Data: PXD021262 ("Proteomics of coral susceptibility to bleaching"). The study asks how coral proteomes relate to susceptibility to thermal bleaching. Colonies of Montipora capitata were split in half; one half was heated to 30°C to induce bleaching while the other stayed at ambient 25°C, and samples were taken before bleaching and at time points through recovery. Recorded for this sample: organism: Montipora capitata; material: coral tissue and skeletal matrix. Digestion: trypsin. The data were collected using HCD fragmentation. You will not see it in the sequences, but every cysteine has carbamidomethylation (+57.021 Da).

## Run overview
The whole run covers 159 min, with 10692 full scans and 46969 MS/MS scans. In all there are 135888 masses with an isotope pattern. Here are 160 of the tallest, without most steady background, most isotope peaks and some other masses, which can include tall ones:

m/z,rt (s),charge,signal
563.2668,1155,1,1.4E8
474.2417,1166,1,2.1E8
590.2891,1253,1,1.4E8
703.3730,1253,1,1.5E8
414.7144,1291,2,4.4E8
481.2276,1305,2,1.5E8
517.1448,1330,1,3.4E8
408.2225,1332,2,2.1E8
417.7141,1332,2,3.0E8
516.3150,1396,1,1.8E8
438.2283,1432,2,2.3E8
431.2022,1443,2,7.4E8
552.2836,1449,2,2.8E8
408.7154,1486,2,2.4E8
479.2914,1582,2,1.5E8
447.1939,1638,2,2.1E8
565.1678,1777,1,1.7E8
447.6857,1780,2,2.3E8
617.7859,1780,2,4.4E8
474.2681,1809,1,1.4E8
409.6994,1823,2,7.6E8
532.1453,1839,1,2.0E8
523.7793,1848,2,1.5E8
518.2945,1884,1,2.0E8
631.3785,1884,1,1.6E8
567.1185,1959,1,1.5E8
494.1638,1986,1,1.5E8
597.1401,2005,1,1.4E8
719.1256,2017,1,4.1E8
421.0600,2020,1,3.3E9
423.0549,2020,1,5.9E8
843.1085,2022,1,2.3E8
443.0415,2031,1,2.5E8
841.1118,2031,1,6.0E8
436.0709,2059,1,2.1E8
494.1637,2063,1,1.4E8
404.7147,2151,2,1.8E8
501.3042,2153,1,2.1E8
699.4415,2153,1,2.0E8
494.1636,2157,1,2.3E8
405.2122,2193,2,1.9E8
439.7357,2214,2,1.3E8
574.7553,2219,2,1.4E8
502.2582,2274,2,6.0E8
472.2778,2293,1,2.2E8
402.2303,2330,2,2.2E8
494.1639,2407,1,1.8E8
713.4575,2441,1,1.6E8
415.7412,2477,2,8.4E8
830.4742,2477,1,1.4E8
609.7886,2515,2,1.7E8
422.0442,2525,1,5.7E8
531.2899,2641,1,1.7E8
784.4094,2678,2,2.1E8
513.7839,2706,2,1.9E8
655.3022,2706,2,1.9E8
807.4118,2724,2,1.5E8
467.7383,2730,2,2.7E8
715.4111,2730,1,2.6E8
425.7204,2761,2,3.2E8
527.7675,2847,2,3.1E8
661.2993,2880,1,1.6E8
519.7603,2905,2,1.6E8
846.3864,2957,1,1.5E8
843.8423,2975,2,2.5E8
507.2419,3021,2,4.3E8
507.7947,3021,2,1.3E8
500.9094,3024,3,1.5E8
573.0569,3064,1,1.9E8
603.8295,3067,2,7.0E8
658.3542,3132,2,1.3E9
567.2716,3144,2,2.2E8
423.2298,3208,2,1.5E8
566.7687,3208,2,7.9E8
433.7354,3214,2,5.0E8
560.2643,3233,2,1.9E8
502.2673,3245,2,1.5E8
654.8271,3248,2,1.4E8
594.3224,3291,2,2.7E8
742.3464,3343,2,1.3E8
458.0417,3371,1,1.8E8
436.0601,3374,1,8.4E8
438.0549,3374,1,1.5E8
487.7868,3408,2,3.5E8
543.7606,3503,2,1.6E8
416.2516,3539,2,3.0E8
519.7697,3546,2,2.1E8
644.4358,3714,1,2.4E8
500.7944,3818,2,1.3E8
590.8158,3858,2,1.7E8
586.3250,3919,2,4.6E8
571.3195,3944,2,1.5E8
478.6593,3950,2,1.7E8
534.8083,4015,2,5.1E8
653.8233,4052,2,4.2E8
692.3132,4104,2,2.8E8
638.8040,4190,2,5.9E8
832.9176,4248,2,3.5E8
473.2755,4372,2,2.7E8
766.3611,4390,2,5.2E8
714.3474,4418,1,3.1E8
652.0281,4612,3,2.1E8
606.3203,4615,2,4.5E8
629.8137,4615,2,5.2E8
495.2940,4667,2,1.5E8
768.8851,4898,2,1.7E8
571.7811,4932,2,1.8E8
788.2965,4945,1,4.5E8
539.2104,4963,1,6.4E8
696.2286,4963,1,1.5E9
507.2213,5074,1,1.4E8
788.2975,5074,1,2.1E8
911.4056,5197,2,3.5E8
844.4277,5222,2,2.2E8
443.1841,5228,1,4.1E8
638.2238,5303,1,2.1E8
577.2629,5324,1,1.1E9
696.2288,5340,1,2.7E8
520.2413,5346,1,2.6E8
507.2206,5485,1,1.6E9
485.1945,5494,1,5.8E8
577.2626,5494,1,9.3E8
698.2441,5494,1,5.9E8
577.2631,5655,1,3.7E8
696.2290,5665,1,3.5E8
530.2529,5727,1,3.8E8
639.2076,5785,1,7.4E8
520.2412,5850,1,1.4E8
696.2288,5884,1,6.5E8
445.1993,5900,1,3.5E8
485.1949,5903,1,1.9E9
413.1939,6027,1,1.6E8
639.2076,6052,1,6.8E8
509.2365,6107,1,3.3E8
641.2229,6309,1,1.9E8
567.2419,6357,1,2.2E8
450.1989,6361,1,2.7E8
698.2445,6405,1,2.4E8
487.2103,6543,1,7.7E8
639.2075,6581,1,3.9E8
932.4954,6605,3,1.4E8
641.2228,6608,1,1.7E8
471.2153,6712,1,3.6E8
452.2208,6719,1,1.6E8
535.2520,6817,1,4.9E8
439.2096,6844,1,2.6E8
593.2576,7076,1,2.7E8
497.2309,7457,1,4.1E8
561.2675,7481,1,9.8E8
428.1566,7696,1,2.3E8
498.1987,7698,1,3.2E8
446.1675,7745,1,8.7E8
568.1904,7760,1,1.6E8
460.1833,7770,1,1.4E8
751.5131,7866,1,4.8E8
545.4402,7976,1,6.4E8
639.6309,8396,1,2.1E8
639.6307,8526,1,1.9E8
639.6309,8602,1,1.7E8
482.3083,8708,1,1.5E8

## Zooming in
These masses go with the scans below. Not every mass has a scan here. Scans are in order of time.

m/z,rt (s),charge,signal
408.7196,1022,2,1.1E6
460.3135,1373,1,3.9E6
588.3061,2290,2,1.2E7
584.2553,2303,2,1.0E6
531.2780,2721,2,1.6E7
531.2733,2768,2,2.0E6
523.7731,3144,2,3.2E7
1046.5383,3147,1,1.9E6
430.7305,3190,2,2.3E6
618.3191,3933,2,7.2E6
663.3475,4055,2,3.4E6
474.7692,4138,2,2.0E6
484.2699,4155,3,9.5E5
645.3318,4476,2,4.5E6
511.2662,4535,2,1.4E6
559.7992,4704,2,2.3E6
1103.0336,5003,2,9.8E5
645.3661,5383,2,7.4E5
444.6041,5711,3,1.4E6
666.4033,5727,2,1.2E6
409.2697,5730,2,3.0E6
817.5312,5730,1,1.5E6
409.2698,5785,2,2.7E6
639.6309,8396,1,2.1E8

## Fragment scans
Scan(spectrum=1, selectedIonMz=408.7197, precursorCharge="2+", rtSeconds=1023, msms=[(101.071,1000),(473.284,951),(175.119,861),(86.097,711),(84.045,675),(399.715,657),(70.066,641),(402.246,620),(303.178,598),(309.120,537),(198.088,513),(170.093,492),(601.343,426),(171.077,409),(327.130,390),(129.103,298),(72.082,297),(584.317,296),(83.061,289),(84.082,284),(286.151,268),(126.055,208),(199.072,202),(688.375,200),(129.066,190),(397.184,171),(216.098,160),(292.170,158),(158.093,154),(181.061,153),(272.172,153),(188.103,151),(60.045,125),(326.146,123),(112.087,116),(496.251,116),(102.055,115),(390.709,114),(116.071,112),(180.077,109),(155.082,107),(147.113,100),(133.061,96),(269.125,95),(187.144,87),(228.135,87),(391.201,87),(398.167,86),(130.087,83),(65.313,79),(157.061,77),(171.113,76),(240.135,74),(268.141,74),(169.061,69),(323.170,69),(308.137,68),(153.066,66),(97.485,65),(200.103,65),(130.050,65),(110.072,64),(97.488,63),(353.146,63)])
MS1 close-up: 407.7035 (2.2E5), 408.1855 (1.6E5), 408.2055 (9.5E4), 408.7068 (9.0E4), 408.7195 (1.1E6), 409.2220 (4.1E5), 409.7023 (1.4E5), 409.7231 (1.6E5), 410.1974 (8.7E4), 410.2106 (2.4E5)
Peptide call: QSQAVQR
P(correct): 99%
Fragment assignments: 60.045 -> immonium S | 72.082 -> immonium V | 84.045 -> immonium Q-NH3 | 101.071 -> a1 | 112.087 -> immonium R-NH3 | 158.093 -> y1-NH3 | 171.113 -> int. AV | 175.119 -> y1 | 188.103 -> a2 | 198.088 -> b2-H2O | 199.072 -> b2-NH3 | 200.103 -> int. QA | 216.098 -> b2 | 228.135 -> int. VQ | 286.151 -> y2-NH3 | 303.178 -> y2 | 326.146 -> b3-H2O | 327.130 -> b3-NH3 | 397.184 -> b4-H2O | 398.167 -> b4-NH3 | 399.715 -> p-H2O++ | 402.246 -> y3 | 473.284 -> y4 | 496.251 -> b5-H2O | 584.317 -> y5-NH3 | 601.343 -> y5 | 688.375 -> y6

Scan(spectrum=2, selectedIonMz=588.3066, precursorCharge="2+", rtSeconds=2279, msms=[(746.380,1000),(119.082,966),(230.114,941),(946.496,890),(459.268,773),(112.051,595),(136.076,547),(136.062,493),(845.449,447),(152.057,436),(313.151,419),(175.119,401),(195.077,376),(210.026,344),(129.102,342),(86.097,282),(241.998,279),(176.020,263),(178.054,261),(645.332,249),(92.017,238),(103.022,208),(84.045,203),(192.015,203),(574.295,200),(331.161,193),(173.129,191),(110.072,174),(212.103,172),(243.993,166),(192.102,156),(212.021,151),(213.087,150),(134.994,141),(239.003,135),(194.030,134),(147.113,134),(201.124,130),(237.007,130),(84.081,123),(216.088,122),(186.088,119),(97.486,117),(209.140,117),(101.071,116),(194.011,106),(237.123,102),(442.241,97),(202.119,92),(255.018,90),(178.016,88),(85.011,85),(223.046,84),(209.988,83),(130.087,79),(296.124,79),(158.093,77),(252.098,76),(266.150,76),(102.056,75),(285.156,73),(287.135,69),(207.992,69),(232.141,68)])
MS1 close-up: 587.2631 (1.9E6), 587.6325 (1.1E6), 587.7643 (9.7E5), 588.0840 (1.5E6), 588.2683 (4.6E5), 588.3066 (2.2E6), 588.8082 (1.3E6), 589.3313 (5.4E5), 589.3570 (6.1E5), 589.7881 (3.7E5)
Peptide call: TQTVTADNGIR
P(correct): 99%
Fragment assignments: 84.045 -> immonium Q-NH3 | 86.097 -> immonium L/I | 101.071 -> immonium Q | 158.093 -> y1-NH3 | 173.129 -> int. TV-CO | 175.119 -> y1 | 201.124 -> int. TV | 202.119 -> a2 | 212.103 -> b2-H2O | 213.087 -> b2-NH3 | 230.114 -> b2 | 285.156 -> int. NGI | 313.151 -> b3-H2O | 331.161 -> b3 | 442.241 -> y4-NH3 | 459.268 -> y4 | 574.295 -> y5 | 645.332 -> y6 | 746.380 -> y7 | 845.449 -> y8 | 946.496 -> y9

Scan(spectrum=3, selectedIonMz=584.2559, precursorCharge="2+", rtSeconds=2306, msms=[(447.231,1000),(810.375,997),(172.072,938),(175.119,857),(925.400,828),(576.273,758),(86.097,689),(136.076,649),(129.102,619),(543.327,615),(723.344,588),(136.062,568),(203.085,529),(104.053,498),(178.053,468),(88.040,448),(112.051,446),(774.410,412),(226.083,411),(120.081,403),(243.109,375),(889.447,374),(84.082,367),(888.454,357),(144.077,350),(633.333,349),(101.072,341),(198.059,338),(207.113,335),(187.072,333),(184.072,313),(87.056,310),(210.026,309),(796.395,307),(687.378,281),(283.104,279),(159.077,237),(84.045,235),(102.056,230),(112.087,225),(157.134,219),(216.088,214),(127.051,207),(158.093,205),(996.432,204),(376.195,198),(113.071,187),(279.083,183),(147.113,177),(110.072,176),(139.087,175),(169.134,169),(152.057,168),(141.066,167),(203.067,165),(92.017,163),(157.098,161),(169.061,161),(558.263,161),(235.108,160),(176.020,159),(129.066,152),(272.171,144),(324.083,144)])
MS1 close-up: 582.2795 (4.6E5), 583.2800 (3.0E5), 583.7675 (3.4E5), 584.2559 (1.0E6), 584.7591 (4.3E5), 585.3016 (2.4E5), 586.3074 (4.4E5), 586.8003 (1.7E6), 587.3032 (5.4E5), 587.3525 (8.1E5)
Peptide call: NGADSFEANSR
P(correct): 99%
Fragment assignments: 84.045 -> immonium E-H2O | 87.056 -> a1 | 88.040 -> immonium D | 102.056 -> immonium E | 112.087 -> immonium R-NH3 | 120.081 -> immonium F | 144.077 -> a2 | 158.093 -> y1-NH3 | 172.072 -> b2 | 175.119 -> y1 | 226.083 -> b3-NH3 | 243.109 -> b3 | 376.195 -> y3 | 447.231 -> y4 | 558.263 -> y5-H2O | 576.273 -> y5 | 723.344 -> y6 | 810.375 -> y7 | 925.400 -> y8 | 996.432 -> y9

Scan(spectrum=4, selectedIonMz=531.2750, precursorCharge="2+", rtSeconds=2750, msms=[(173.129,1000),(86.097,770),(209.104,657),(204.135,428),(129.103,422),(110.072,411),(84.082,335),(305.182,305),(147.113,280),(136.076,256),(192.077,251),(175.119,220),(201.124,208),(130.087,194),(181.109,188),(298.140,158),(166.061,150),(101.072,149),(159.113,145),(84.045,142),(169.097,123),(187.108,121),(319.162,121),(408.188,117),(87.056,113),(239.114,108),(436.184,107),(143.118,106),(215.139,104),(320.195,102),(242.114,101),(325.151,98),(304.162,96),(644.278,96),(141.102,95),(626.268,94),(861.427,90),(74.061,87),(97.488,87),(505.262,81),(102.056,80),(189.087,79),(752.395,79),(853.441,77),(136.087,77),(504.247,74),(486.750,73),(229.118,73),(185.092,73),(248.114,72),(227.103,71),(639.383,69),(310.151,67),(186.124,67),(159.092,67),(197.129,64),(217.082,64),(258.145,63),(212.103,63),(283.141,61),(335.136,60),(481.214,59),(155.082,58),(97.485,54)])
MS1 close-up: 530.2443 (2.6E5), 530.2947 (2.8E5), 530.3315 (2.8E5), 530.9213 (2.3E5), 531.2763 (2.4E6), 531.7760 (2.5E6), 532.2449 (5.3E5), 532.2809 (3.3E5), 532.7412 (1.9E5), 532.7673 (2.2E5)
Peptide call: AHTGNYITGK
P(correct): 99%
Fragment assignments: 74.061 -> immonium T | 84.082 -> immonium K-NH3 | 86.097 -> immonium L/I | 87.056 -> immonium N | 110.072 -> immonium H | 129.103 -> y1-H2O | 130.087 -> y1-NH3 | 136.076 -> immonium Y | 147.113 -> y1 | 181.109 -> a2 | 186.124 -> y2-H2O | 187.108 -> y2-NH3 | 197.129 -> int. IT-H2O | 204.135 -> y2 | 209.104 -> b2 | 215.139 -> int. IT | 239.114 -> int. HT | 305.182 -> y3 | 310.151 -> b3 | 335.136 -> int. GNY | 436.184 -> int. TGNY | 481.214 -> b5 | 486.750 -> y9-H2O++ | 626.268 -> b6-H2O | 644.278 -> b6 | 752.395 -> y7 | 853.441 -> y8

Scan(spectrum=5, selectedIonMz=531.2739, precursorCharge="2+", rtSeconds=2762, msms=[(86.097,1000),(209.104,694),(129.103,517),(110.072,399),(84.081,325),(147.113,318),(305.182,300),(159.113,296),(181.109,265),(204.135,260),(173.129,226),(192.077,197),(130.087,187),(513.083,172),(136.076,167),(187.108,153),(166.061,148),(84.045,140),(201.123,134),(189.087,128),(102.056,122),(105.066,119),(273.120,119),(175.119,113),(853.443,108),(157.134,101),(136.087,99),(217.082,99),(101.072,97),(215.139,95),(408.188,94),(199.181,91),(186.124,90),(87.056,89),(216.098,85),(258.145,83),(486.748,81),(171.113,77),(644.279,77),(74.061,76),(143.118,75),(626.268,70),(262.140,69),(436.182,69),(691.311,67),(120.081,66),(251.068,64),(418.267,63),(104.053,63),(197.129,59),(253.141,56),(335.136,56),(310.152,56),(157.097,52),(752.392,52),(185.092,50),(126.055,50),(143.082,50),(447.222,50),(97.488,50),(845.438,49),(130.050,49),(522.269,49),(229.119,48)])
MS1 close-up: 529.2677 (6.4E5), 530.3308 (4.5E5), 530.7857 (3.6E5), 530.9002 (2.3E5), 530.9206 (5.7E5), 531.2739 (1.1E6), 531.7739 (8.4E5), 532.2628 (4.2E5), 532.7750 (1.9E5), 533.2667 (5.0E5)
Same precursor as scan 4 and at about the same time. Recurring here: that scan's b2, b3, b6, y1, y2, y3, y7 and y8.
Peptide call: AHTGNYITGK
P(correct): 99%
Fragment assignments: 74.061 -> immonium T | 84.081 -> immonium K-NH3 | 86.097 -> immonium L/I | 87.056 -> immonium N | 110.072 -> immonium H | 129.103 -> y1-H2O | 130.087 -> y1-NH3 | 136.076 -> immonium Y | 147.113 -> y1 | 181.109 -> a2 | 186.124 -> y2-H2O | 187.108 -> y2-NH3 | 197.129 -> int. IT-H2O | 204.135 -> y2 | 209.104 -> b2 | 215.139 -> int. IT | 273.120 -> int. TGN | 305.182 -> y3 | 310.152 -> b3 | 335.136 -> int. GNY | 418.267 -> y4 | 436.182 -> int. TGNY | 486.748 -> y9-H2O++ | 522.269 -> p-H2O++ | 626.268 -> b6-H2O | 644.279 -> b6 | 752.392 -> y7 | 853.443 -> y8

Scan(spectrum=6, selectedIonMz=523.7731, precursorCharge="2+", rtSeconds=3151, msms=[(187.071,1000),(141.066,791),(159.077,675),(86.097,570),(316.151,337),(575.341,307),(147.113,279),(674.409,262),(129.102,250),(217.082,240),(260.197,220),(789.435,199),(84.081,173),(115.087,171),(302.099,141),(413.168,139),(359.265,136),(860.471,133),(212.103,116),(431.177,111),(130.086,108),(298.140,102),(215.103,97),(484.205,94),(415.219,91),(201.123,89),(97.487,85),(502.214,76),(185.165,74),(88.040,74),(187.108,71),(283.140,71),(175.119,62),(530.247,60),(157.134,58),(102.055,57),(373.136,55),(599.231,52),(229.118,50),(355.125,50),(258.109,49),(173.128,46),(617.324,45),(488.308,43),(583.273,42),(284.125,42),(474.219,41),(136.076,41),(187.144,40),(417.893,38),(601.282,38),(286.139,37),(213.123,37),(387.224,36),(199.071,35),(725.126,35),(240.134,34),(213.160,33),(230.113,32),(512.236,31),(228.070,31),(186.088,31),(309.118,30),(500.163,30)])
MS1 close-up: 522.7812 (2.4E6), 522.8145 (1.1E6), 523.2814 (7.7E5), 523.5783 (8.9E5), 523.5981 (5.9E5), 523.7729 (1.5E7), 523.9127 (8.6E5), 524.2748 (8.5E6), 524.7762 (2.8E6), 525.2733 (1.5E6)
Peptide call: ADADVSEVIK
P(correct): 99%
Fragment assignments: 84.081 -> immonium K-NH3 | 86.097 -> immonium L/I | 88.040 -> immonium D | 102.055 -> immonium E | 129.102 -> y1-H2O | 130.086 -> y1-NH3 | 147.113 -> y1 | 159.077 -> a2 | 185.165 -> int. VI-CO | 187.071 -> b2 | 187.108 -> int. VS | 199.071 -> int. SE-H2O | 201.123 -> int. EV-CO | 213.160 -> int. VI | 215.103 -> int. DV | 217.082 -> int. SE | 229.118 -> int. EV | 230.113 -> a3 | 258.109 -> b3 | 260.197 -> y2 | 286.139 -> int. ADV | 298.140 -> int. VSE-H2O | 302.099 -> int. DAD | 316.151 -> int. VSE | 355.125 -> b4-H2O | 359.265 -> y3 | 373.136 -> b4 | 415.219 -> int. VSEV | 431.177 -> int. DVSE | 488.308 -> y4 | 575.341 -> y5 | 674.409 -> y6 | 789.435 -> y7 | 860.471 -> y8

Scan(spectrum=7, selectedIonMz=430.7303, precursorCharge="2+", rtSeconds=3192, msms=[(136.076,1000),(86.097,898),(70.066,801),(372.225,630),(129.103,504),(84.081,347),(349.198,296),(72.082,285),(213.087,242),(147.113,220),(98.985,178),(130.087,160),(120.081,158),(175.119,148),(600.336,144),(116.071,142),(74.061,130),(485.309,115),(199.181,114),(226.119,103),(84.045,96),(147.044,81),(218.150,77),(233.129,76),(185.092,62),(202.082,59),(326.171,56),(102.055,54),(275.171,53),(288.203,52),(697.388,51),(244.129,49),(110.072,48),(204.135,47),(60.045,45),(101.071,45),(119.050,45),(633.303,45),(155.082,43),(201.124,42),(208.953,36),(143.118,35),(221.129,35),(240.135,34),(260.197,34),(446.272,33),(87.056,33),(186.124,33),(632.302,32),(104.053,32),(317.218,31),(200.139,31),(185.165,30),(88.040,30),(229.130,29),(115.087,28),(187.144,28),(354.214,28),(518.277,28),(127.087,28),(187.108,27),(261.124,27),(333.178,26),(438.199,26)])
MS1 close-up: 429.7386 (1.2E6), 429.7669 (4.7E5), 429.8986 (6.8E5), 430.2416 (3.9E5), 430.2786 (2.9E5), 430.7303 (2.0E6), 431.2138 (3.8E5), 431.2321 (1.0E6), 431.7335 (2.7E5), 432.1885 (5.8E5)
Peptide call: YPDIPGAK
P(correct): 99%
Fragment assignments: 70.066 -> immonium P | 84.081 -> immonium K-NH3 | 86.097 -> immonium L/I | 88.040 -> immonium D | 127.087 -> int. PG-CO | 129.103 -> y1-H2O | 130.087 -> y1-NH3 | 136.076 -> immonium Y | 147.113 -> y1 | 155.082 -> int. PG | 185.092 -> int. PD-CO | 200.139 -> y2-H2O | 201.124 -> y2-NH3 | 213.087 -> int. PD | 218.150 -> y2 | 226.119 -> int. PGA | 233.129 -> a2 | 261.124 -> b2 | 275.171 -> y3 | 326.171 -> int. PDI | 349.198 -> y7++ | 354.214 -> y4-H2O | 372.225 -> y4 | 485.309 -> y5 | 600.336 -> y6 | 697.388 -> y7

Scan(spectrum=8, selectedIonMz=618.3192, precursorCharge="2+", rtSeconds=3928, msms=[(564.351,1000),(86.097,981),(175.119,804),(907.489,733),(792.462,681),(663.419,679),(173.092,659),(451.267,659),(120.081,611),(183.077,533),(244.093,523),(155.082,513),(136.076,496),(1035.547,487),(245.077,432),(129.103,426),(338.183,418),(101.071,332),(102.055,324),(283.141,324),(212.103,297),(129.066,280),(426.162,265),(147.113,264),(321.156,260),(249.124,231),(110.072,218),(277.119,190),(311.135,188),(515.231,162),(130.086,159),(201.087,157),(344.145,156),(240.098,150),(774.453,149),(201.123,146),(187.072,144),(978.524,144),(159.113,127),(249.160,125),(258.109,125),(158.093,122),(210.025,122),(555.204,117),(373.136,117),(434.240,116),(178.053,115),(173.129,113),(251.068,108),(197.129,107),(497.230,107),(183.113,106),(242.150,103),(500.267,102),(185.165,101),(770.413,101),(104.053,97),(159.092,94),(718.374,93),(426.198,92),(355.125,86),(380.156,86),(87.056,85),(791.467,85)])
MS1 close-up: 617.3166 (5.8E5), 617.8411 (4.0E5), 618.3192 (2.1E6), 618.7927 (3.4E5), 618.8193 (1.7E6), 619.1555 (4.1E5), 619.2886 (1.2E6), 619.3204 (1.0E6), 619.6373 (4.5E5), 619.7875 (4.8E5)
Peptide call: EAGADEVILYR
P(correct): 99%
Fragment assignments: 86.097 -> immonium L/I | 101.071 -> int. AG-CO | 102.055 -> a1 | 129.066 -> int. AG | 136.076 -> immonium Y | 158.093 -> y1-NH3 | 173.092 -> a2 | 175.119 -> y1 | 183.077 -> b2-H2O | 187.072 -> int. AD | 201.087 -> b2 | 240.098 -> b3-H2O | 244.093 -> int. GAD | 245.077 -> int. DE | 258.109 -> b3 | 311.135 -> b4-H2O | 321.156 -> y2-NH3 | 338.183 -> y2 | 344.145 -> int. DEV | 373.136 -> int. GADE | 426.162 -> b5-H2O | 434.240 -> y3-NH3 | 451.267 -> y3 | 555.204 -> b6-H2O | 564.351 -> y4 | 663.419 -> y5 | 774.453 -> y6-H2O | 792.462 -> y6 | 907.489 -> y7 | 978.524 -> y8 | 1035.547 -> y9

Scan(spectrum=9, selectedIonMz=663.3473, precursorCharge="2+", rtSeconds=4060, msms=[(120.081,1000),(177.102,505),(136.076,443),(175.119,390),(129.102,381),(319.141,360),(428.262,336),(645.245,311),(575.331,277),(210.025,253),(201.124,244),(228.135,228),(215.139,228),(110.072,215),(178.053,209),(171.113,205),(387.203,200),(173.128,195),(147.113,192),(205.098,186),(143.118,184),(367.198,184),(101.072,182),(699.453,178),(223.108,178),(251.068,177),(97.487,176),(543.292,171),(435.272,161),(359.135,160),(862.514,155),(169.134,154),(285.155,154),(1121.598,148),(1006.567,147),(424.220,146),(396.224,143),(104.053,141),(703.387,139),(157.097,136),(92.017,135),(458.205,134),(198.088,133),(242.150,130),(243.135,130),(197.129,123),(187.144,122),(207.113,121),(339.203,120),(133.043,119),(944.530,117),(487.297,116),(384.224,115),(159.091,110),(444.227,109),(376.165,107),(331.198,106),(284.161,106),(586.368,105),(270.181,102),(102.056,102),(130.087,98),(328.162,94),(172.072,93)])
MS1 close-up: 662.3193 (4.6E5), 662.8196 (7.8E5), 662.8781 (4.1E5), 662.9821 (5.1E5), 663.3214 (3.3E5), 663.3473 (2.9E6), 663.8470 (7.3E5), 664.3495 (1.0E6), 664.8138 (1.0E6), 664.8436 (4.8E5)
Peptide call: GFDGSYLVRPSK
P(correct): 99%
Fragment assignments: 120.081 -> immonium F | 129.102 -> y1-H2O | 130.087 -> y1-NH3 | 136.076 -> immonium Y | 147.113 -> y1 | 177.102 -> a2 | 205.098 -> b2 | 331.198 -> y3 | 359.135 -> b4-H2O | 487.297 -> y4 | 586.368 -> y5 | 699.453 -> y6 | 862.514 -> y7 | 1006.567 -> y9 | 1121.598 -> y10

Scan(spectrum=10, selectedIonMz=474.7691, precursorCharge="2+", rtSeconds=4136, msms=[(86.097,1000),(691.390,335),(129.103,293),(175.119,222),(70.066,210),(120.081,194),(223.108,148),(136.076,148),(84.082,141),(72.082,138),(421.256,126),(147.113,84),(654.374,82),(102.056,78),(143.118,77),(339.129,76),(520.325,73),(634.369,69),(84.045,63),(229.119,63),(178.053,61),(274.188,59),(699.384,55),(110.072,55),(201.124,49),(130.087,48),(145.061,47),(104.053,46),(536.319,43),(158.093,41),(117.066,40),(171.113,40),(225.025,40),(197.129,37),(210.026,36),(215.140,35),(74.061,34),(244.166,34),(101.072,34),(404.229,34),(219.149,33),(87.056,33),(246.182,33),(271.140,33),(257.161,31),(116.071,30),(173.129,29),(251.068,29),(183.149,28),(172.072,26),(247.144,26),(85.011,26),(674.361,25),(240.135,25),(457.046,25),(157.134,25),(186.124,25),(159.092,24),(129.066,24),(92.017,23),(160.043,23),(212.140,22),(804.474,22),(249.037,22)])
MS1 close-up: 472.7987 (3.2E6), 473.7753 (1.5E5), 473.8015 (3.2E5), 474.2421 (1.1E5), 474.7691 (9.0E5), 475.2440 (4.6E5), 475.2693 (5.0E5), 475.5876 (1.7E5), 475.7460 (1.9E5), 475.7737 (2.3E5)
Peptide call: SGLGNVFVR
P(correct): 99%
Fragment assignments: 72.082 -> immonium V | 86.097 -> immonium L/I | 87.056 -> immonium N | 117.066 -> a2 | 120.081 -> immonium F | 143.118 -> int. GL-CO | 145.061 -> b2 | 158.093 -> y1-NH3 | 171.113 -> int. GL | 172.072 -> int. GN | 175.119 -> y1 | 219.149 -> int. VF-CO | 240.135 -> b3-H2O | 247.144 -> int. VF | 257.161 -> y2-NH3 | 271.140 -> int. GNV | 274.188 -> y2 | 404.229 -> y3-NH3 | 421.256 -> y3 | 520.325 -> y4 | 634.369 -> y5 | 674.361 -> y6-NH3 | 691.390 -> y6 | 804.474 -> y7

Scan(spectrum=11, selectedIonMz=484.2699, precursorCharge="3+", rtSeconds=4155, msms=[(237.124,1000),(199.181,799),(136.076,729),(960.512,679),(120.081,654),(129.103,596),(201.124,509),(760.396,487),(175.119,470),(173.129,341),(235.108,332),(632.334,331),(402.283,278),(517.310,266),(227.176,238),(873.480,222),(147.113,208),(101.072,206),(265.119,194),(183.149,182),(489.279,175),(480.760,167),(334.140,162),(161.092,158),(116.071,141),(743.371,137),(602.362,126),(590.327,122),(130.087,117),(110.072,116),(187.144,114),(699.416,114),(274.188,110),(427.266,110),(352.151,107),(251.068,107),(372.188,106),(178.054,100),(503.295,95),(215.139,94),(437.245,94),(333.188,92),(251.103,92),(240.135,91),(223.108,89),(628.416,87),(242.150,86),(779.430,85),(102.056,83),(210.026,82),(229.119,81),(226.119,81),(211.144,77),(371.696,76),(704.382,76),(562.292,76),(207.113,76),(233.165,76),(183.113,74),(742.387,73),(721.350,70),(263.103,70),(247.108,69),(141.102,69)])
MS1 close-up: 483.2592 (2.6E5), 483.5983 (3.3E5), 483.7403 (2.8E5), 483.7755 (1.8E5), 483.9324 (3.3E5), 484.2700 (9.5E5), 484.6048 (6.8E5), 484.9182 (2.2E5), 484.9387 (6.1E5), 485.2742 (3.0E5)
Peptide call: LLTYSLQDDKVR
P(correct): 99%
Fragment assignments: 101.072 -> immonium Q | 136.076 -> immonium Y | 173.129 -> int. SL-CO | 175.119 -> y1 | 183.113 -> int. SL-H2O | 187.144 -> int. LT-CO | 199.181 -> a2 | 201.124 -> int. SL | 215.139 -> int. LT | 223.108 -> int. YS-CO | 227.176 -> b2 | 237.124 -> int. TY-CO | 242.150 -> int. LQ | 247.108 -> int. TY-H2O | 251.103 -> int. YS | 265.119 -> int. TY | 274.188 -> y2 | 334.140 -> int. TYS-H2O | 352.151 -> int. TYS | 371.696 -> y6-H2O++ | 372.188 -> y6-NH3++ | 402.283 -> y3 | 437.245 -> y7++ | 480.760 -> y8++ | 517.310 -> y4 | 562.292 -> y9++ | 632.334 -> y5 | 742.387 -> y6-H2O | 743.371 -> y6-NH3 | 760.396 -> y6 | 873.480 -> y7 | 960.512 -> y8

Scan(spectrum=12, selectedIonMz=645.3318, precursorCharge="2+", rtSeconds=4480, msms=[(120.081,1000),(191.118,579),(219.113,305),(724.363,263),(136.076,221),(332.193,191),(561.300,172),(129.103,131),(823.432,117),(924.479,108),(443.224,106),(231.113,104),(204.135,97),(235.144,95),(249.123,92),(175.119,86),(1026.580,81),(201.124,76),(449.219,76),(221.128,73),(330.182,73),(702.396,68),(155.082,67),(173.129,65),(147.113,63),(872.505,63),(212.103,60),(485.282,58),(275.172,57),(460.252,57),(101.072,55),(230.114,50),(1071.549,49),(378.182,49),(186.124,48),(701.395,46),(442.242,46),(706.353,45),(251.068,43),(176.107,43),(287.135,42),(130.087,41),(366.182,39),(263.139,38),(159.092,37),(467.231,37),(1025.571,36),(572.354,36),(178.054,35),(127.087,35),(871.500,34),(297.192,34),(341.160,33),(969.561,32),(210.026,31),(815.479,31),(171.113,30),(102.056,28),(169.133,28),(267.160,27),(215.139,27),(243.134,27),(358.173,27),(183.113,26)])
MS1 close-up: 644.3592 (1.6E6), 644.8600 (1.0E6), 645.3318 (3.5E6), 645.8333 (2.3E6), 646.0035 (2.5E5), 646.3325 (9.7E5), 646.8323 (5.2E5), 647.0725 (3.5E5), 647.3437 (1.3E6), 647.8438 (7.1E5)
Peptide call: unknown

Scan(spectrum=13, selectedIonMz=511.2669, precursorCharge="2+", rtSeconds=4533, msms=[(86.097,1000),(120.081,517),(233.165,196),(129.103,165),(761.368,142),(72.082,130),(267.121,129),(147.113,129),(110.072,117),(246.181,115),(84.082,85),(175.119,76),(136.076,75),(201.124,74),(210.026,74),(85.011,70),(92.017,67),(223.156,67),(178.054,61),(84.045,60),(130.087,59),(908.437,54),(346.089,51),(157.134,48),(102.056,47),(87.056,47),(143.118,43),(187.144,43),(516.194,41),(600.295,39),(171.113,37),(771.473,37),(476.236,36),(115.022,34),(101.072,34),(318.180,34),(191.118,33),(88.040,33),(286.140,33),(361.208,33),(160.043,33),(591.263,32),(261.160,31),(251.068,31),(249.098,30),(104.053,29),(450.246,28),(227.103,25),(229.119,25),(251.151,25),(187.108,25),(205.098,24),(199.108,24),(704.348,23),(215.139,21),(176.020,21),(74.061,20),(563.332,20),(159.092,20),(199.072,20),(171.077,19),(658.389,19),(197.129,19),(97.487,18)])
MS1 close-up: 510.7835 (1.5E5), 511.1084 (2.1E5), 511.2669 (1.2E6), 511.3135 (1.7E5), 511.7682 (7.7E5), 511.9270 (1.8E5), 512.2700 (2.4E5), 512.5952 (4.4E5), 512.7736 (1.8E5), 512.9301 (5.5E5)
Peptide call: IFGLDDDVK
P(correct): 99%
Fragment assignments: 72.082 -> immonium V | 84.082 -> immonium K-NH3 | 86.097 -> immonium L/I | 88.040 -> immonium D | 120.081 -> immonium F | 129.103 -> y1-H2O | 130.087 -> y1-NH3 | 143.118 -> int. GL-CO | 147.113 -> y1 | 171.113 -> int. GL | 201.124 -> int. LD-CO | 205.098 -> int. FG | 229.119 -> int. LD | 233.165 -> a2 | 246.181 -> y2 | 261.160 -> b2 | 286.140 -> int. GLD | 318.180 -> b3 | 346.089 -> int. DDD | 361.208 -> y3 | 476.236 -> y4 | 591.263 -> y5 | 704.348 -> y6 | 761.368 -> y7 | 908.437 -> y8

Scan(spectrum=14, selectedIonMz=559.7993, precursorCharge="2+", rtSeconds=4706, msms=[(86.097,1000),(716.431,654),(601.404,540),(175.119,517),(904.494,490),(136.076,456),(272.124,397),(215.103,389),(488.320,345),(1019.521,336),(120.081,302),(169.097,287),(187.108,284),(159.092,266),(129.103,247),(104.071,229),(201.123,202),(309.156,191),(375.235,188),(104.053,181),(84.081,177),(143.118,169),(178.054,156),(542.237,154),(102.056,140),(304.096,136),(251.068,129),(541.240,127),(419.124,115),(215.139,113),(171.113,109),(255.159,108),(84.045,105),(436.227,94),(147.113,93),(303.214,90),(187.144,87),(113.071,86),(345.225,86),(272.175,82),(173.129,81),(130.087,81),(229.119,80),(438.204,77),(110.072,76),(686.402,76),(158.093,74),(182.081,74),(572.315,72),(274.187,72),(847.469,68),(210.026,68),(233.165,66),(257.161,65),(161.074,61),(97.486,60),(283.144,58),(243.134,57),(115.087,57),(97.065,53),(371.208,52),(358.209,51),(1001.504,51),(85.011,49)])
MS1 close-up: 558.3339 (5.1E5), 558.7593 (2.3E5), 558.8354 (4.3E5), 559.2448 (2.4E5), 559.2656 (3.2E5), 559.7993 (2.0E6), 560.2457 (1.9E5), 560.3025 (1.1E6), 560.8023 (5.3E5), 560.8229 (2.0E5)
Peptide call: VDGMDILTVR
P(correct): 99%
Fragment assignments: 86.097 -> immonium L/I | 104.053 -> immonium M | 158.093 -> y1-NH3 | 173.129 -> int. TV-CO | 175.119 -> y1 | 187.108 -> a2 | 187.144 -> int. LT-CO | 201.123 -> int. TV | 215.103 -> b2 | 215.139 -> int. LT | 229.119 -> int. DI | 257.161 -> y2-NH3 | 272.124 -> b3 | 274.187 -> y2 | 304.096 -> int. DGM | 358.209 -> y3-NH3 | 375.235 -> y3 | 419.124 -> int. DGMD | 488.320 -> y4 | 601.404 -> y5 | 716.431 -> y6 | 847.469 -> y7 | 904.494 -> y8 | 1001.504 -> y9-H2O | 1019.521 -> y9

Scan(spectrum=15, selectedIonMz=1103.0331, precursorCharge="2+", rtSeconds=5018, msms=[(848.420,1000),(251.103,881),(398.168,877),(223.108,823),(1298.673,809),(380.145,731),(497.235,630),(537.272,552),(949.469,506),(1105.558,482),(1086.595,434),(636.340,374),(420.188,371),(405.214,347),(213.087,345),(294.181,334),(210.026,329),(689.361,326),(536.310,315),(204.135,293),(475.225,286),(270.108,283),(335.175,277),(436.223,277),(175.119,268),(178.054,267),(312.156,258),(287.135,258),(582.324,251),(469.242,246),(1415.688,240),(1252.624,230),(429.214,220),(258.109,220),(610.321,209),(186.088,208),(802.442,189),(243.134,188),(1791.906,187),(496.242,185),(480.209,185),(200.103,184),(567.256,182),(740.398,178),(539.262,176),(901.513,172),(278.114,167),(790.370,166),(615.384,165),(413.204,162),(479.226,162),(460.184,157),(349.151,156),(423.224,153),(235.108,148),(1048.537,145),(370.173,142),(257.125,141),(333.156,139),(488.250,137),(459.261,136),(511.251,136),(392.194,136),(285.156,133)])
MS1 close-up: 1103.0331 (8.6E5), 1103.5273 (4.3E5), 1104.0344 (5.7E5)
Peptide call: IAYGGAQEYFGVTPDVTTMGK
P(correct): 99%
Fragment assignments: 186.088 -> int. GGA | 204.135 -> y2 | 257.125 -> int. GAQ | 278.114 -> int. YGG | 312.156 -> int. PDV | 335.175 -> y3 | 349.151 -> int. AYGG | 405.214 -> b4 | 413.204 -> int. VTPD | 436.223 -> y4 | 537.272 -> y5 | 636.340 -> y6 | 790.370 -> b8 | 848.420 -> y8 | 949.469 -> y9 | 1048.537 -> y10 | 1105.558 -> y11 | 1252.624 -> y12 | 1415.688 -> y13

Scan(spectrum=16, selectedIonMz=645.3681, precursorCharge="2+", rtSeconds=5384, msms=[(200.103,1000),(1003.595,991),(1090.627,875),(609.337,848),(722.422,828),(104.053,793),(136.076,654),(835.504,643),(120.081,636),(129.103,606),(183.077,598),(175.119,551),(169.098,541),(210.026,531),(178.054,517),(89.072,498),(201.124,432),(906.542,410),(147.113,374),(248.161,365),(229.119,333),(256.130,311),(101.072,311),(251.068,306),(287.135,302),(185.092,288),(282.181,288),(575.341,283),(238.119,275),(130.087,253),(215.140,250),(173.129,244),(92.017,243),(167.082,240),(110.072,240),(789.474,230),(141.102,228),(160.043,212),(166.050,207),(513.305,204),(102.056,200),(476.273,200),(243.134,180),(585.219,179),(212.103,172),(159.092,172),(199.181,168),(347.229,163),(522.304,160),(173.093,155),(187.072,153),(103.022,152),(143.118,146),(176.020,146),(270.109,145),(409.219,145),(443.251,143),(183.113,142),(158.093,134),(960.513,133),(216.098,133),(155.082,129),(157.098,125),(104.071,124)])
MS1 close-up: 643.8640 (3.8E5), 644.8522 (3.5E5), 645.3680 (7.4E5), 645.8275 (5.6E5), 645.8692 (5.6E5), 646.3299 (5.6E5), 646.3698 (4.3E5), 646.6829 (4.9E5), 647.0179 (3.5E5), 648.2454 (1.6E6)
Peptide call: AQSPALISLSFR
P(correct): 99%
Fragment assignments: 101.072 -> immonium Q | 120.081 -> immonium F | 158.093 -> y1-NH3 | 175.119 -> y1 | 183.077 -> b2-NH3 | 200.103 -> b2 | 238.119 -> int. SPA-H2O | 256.130 -> int. SPA | 270.109 -> b3-NH3 | 282.181 -> int. PAL | 287.135 -> b3 | 409.219 -> y3 | 522.304 -> y4 | 609.337 -> y5 | 722.422 -> y6 | 835.504 -> y7 | 906.542 -> y8 | 1003.595 -> y9 | 1090.627 -> y10

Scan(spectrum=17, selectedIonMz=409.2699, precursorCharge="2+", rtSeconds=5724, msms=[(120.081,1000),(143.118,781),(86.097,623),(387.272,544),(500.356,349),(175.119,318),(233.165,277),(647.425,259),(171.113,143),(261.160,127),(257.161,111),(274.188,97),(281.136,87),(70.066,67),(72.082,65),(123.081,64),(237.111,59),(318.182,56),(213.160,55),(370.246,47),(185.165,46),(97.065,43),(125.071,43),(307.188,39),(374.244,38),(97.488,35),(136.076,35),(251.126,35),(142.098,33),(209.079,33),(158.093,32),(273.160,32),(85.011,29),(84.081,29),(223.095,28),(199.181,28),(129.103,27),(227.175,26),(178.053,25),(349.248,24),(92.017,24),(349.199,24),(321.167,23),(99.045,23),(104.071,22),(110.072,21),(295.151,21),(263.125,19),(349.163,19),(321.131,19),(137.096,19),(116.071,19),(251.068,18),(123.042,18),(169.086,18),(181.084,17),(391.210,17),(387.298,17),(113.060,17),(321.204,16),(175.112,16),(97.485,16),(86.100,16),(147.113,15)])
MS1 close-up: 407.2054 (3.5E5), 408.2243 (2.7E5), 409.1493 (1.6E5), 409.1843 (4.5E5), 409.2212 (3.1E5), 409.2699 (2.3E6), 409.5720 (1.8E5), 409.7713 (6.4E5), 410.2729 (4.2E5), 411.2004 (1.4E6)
Peptide call: GLFLIVR
P(correct): 98%
Fragment assignments: 72.082 -> immonium V | 86.097 -> immonium L/I | 120.081 -> immonium F | 143.118 -> a2 | 158.093 -> y1-NH3 | 171.113 -> b2 | 175.119 -> y1 | 185.165 -> int. IV-CO | 199.181 -> int. LI-CO | 213.160 -> int. IV | 227.175 -> int. LI | 233.165 -> int. LF-CO | 257.161 -> y2-NH3 | 261.160 -> int. LF | 274.188 -> y2 | 318.182 -> b3 | 370.246 -> y3-NH3 | 374.244 -> int. LFL | 387.272 -> y3 | 500.356 -> y4 | 647.425 -> y5

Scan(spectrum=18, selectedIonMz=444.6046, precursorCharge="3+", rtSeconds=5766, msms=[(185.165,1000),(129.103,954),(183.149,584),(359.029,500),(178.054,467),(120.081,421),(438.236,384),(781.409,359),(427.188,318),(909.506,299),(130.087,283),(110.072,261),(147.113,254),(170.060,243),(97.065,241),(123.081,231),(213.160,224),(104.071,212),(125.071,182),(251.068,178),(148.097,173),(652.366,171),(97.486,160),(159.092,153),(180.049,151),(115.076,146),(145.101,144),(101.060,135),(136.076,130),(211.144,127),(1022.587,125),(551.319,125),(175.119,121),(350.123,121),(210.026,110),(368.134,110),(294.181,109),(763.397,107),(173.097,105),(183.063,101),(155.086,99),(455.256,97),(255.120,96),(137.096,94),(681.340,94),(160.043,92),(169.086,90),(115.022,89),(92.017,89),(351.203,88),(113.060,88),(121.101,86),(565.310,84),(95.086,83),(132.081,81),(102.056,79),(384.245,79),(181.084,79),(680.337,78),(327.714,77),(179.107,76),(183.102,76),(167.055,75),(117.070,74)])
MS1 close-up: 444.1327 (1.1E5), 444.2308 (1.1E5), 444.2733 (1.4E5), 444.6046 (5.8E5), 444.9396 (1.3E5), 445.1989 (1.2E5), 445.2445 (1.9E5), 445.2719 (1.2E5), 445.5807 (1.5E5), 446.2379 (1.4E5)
Peptide call: not identified

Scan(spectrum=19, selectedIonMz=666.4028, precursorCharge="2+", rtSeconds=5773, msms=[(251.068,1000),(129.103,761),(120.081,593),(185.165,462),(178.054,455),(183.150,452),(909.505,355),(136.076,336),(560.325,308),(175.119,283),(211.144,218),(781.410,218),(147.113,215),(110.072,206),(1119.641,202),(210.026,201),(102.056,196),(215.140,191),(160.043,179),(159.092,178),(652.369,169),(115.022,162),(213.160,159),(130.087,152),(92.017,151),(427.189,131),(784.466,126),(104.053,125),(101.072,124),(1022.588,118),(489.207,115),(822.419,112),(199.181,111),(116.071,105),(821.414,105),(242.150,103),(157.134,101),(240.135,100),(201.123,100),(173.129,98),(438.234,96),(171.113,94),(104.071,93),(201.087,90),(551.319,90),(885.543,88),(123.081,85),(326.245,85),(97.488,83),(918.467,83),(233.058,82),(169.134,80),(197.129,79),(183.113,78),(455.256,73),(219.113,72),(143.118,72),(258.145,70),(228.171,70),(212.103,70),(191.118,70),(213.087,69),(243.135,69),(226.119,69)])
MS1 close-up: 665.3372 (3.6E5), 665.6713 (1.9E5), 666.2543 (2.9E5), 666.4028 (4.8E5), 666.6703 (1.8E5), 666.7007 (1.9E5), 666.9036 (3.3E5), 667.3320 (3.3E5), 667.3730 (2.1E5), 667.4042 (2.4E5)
Peptide call: no reliable match

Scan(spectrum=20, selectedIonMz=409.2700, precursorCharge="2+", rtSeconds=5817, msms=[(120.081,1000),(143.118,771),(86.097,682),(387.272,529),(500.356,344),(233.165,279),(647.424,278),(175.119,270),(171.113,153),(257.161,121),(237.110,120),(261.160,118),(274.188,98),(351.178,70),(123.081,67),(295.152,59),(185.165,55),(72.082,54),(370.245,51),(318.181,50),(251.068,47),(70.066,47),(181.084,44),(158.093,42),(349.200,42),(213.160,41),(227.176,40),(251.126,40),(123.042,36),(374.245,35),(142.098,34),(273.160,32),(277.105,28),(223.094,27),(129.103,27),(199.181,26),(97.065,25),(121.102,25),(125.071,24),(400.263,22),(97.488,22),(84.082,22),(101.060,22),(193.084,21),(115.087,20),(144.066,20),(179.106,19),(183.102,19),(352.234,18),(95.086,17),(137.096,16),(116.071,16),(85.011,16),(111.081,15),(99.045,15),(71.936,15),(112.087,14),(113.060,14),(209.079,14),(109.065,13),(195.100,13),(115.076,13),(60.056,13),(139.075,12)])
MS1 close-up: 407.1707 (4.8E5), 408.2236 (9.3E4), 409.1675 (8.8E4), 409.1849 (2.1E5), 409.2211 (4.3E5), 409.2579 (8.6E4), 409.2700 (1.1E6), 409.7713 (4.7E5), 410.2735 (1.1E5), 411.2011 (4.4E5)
Same precursor as scan 17, but 2 min later. Recurring here: that scan's b2, b3, y1, y2, y3, y4 and y5.
Peptide call: GLFLIVR
P(correct): 98%
Fragment assignments: 72.082 -> immonium V | 86.097 -> immonium L/I | 112.087 -> immonium R-NH3 | 120.081 -> immonium F | 143.118 -> a2 | 158.093 -> y1-NH3 | 171.113 -> b2 | 175.119 -> y1 | 185.165 -> int. IV-CO | 199.181 -> int. LI-CO | 213.160 -> int. IV | 227.176 -> int. LI | 233.165 -> int. LF-CO | 257.161 -> y2-NH3 | 261.160 -> int. LF | 274.188 -> y2 | 318.181 -> b3 | 370.245 -> y3-NH3 | 374.245 -> int. LFL | 387.272 -> y3 | 400.263 -> p-H2O++ | 500.356 -> y4 | 647.424 -> y5

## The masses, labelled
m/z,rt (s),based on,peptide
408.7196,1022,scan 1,QSQAVQR
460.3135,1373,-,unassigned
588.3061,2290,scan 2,TQTVTADNGIR
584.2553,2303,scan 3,NGADSFEANSR
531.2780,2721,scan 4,AHTGNYITGK
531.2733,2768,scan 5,AHTGNYITGK
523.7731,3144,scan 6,ADADVSEVIK
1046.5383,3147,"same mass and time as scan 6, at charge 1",ADADVSEVIK
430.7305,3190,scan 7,YPDIPGAK
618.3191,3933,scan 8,EAGADEVILYR
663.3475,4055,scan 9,GFDGSYLVRPSK
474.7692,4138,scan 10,SGLGNVFVR
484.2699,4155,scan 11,LLTYSLQDDKVR
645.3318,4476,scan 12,unassigned
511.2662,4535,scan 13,IFGLDDDVK
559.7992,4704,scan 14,VDGMDILTVR
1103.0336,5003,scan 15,IAYGGAQEYFGVTPDVTTMGK
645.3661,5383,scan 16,AQSPALISLSFR
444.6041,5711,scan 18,unassigned
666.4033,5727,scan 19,unassigned
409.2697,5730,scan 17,GLFLIVR
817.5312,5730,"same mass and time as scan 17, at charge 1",GLFLIVR
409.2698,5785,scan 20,GLFLIVR
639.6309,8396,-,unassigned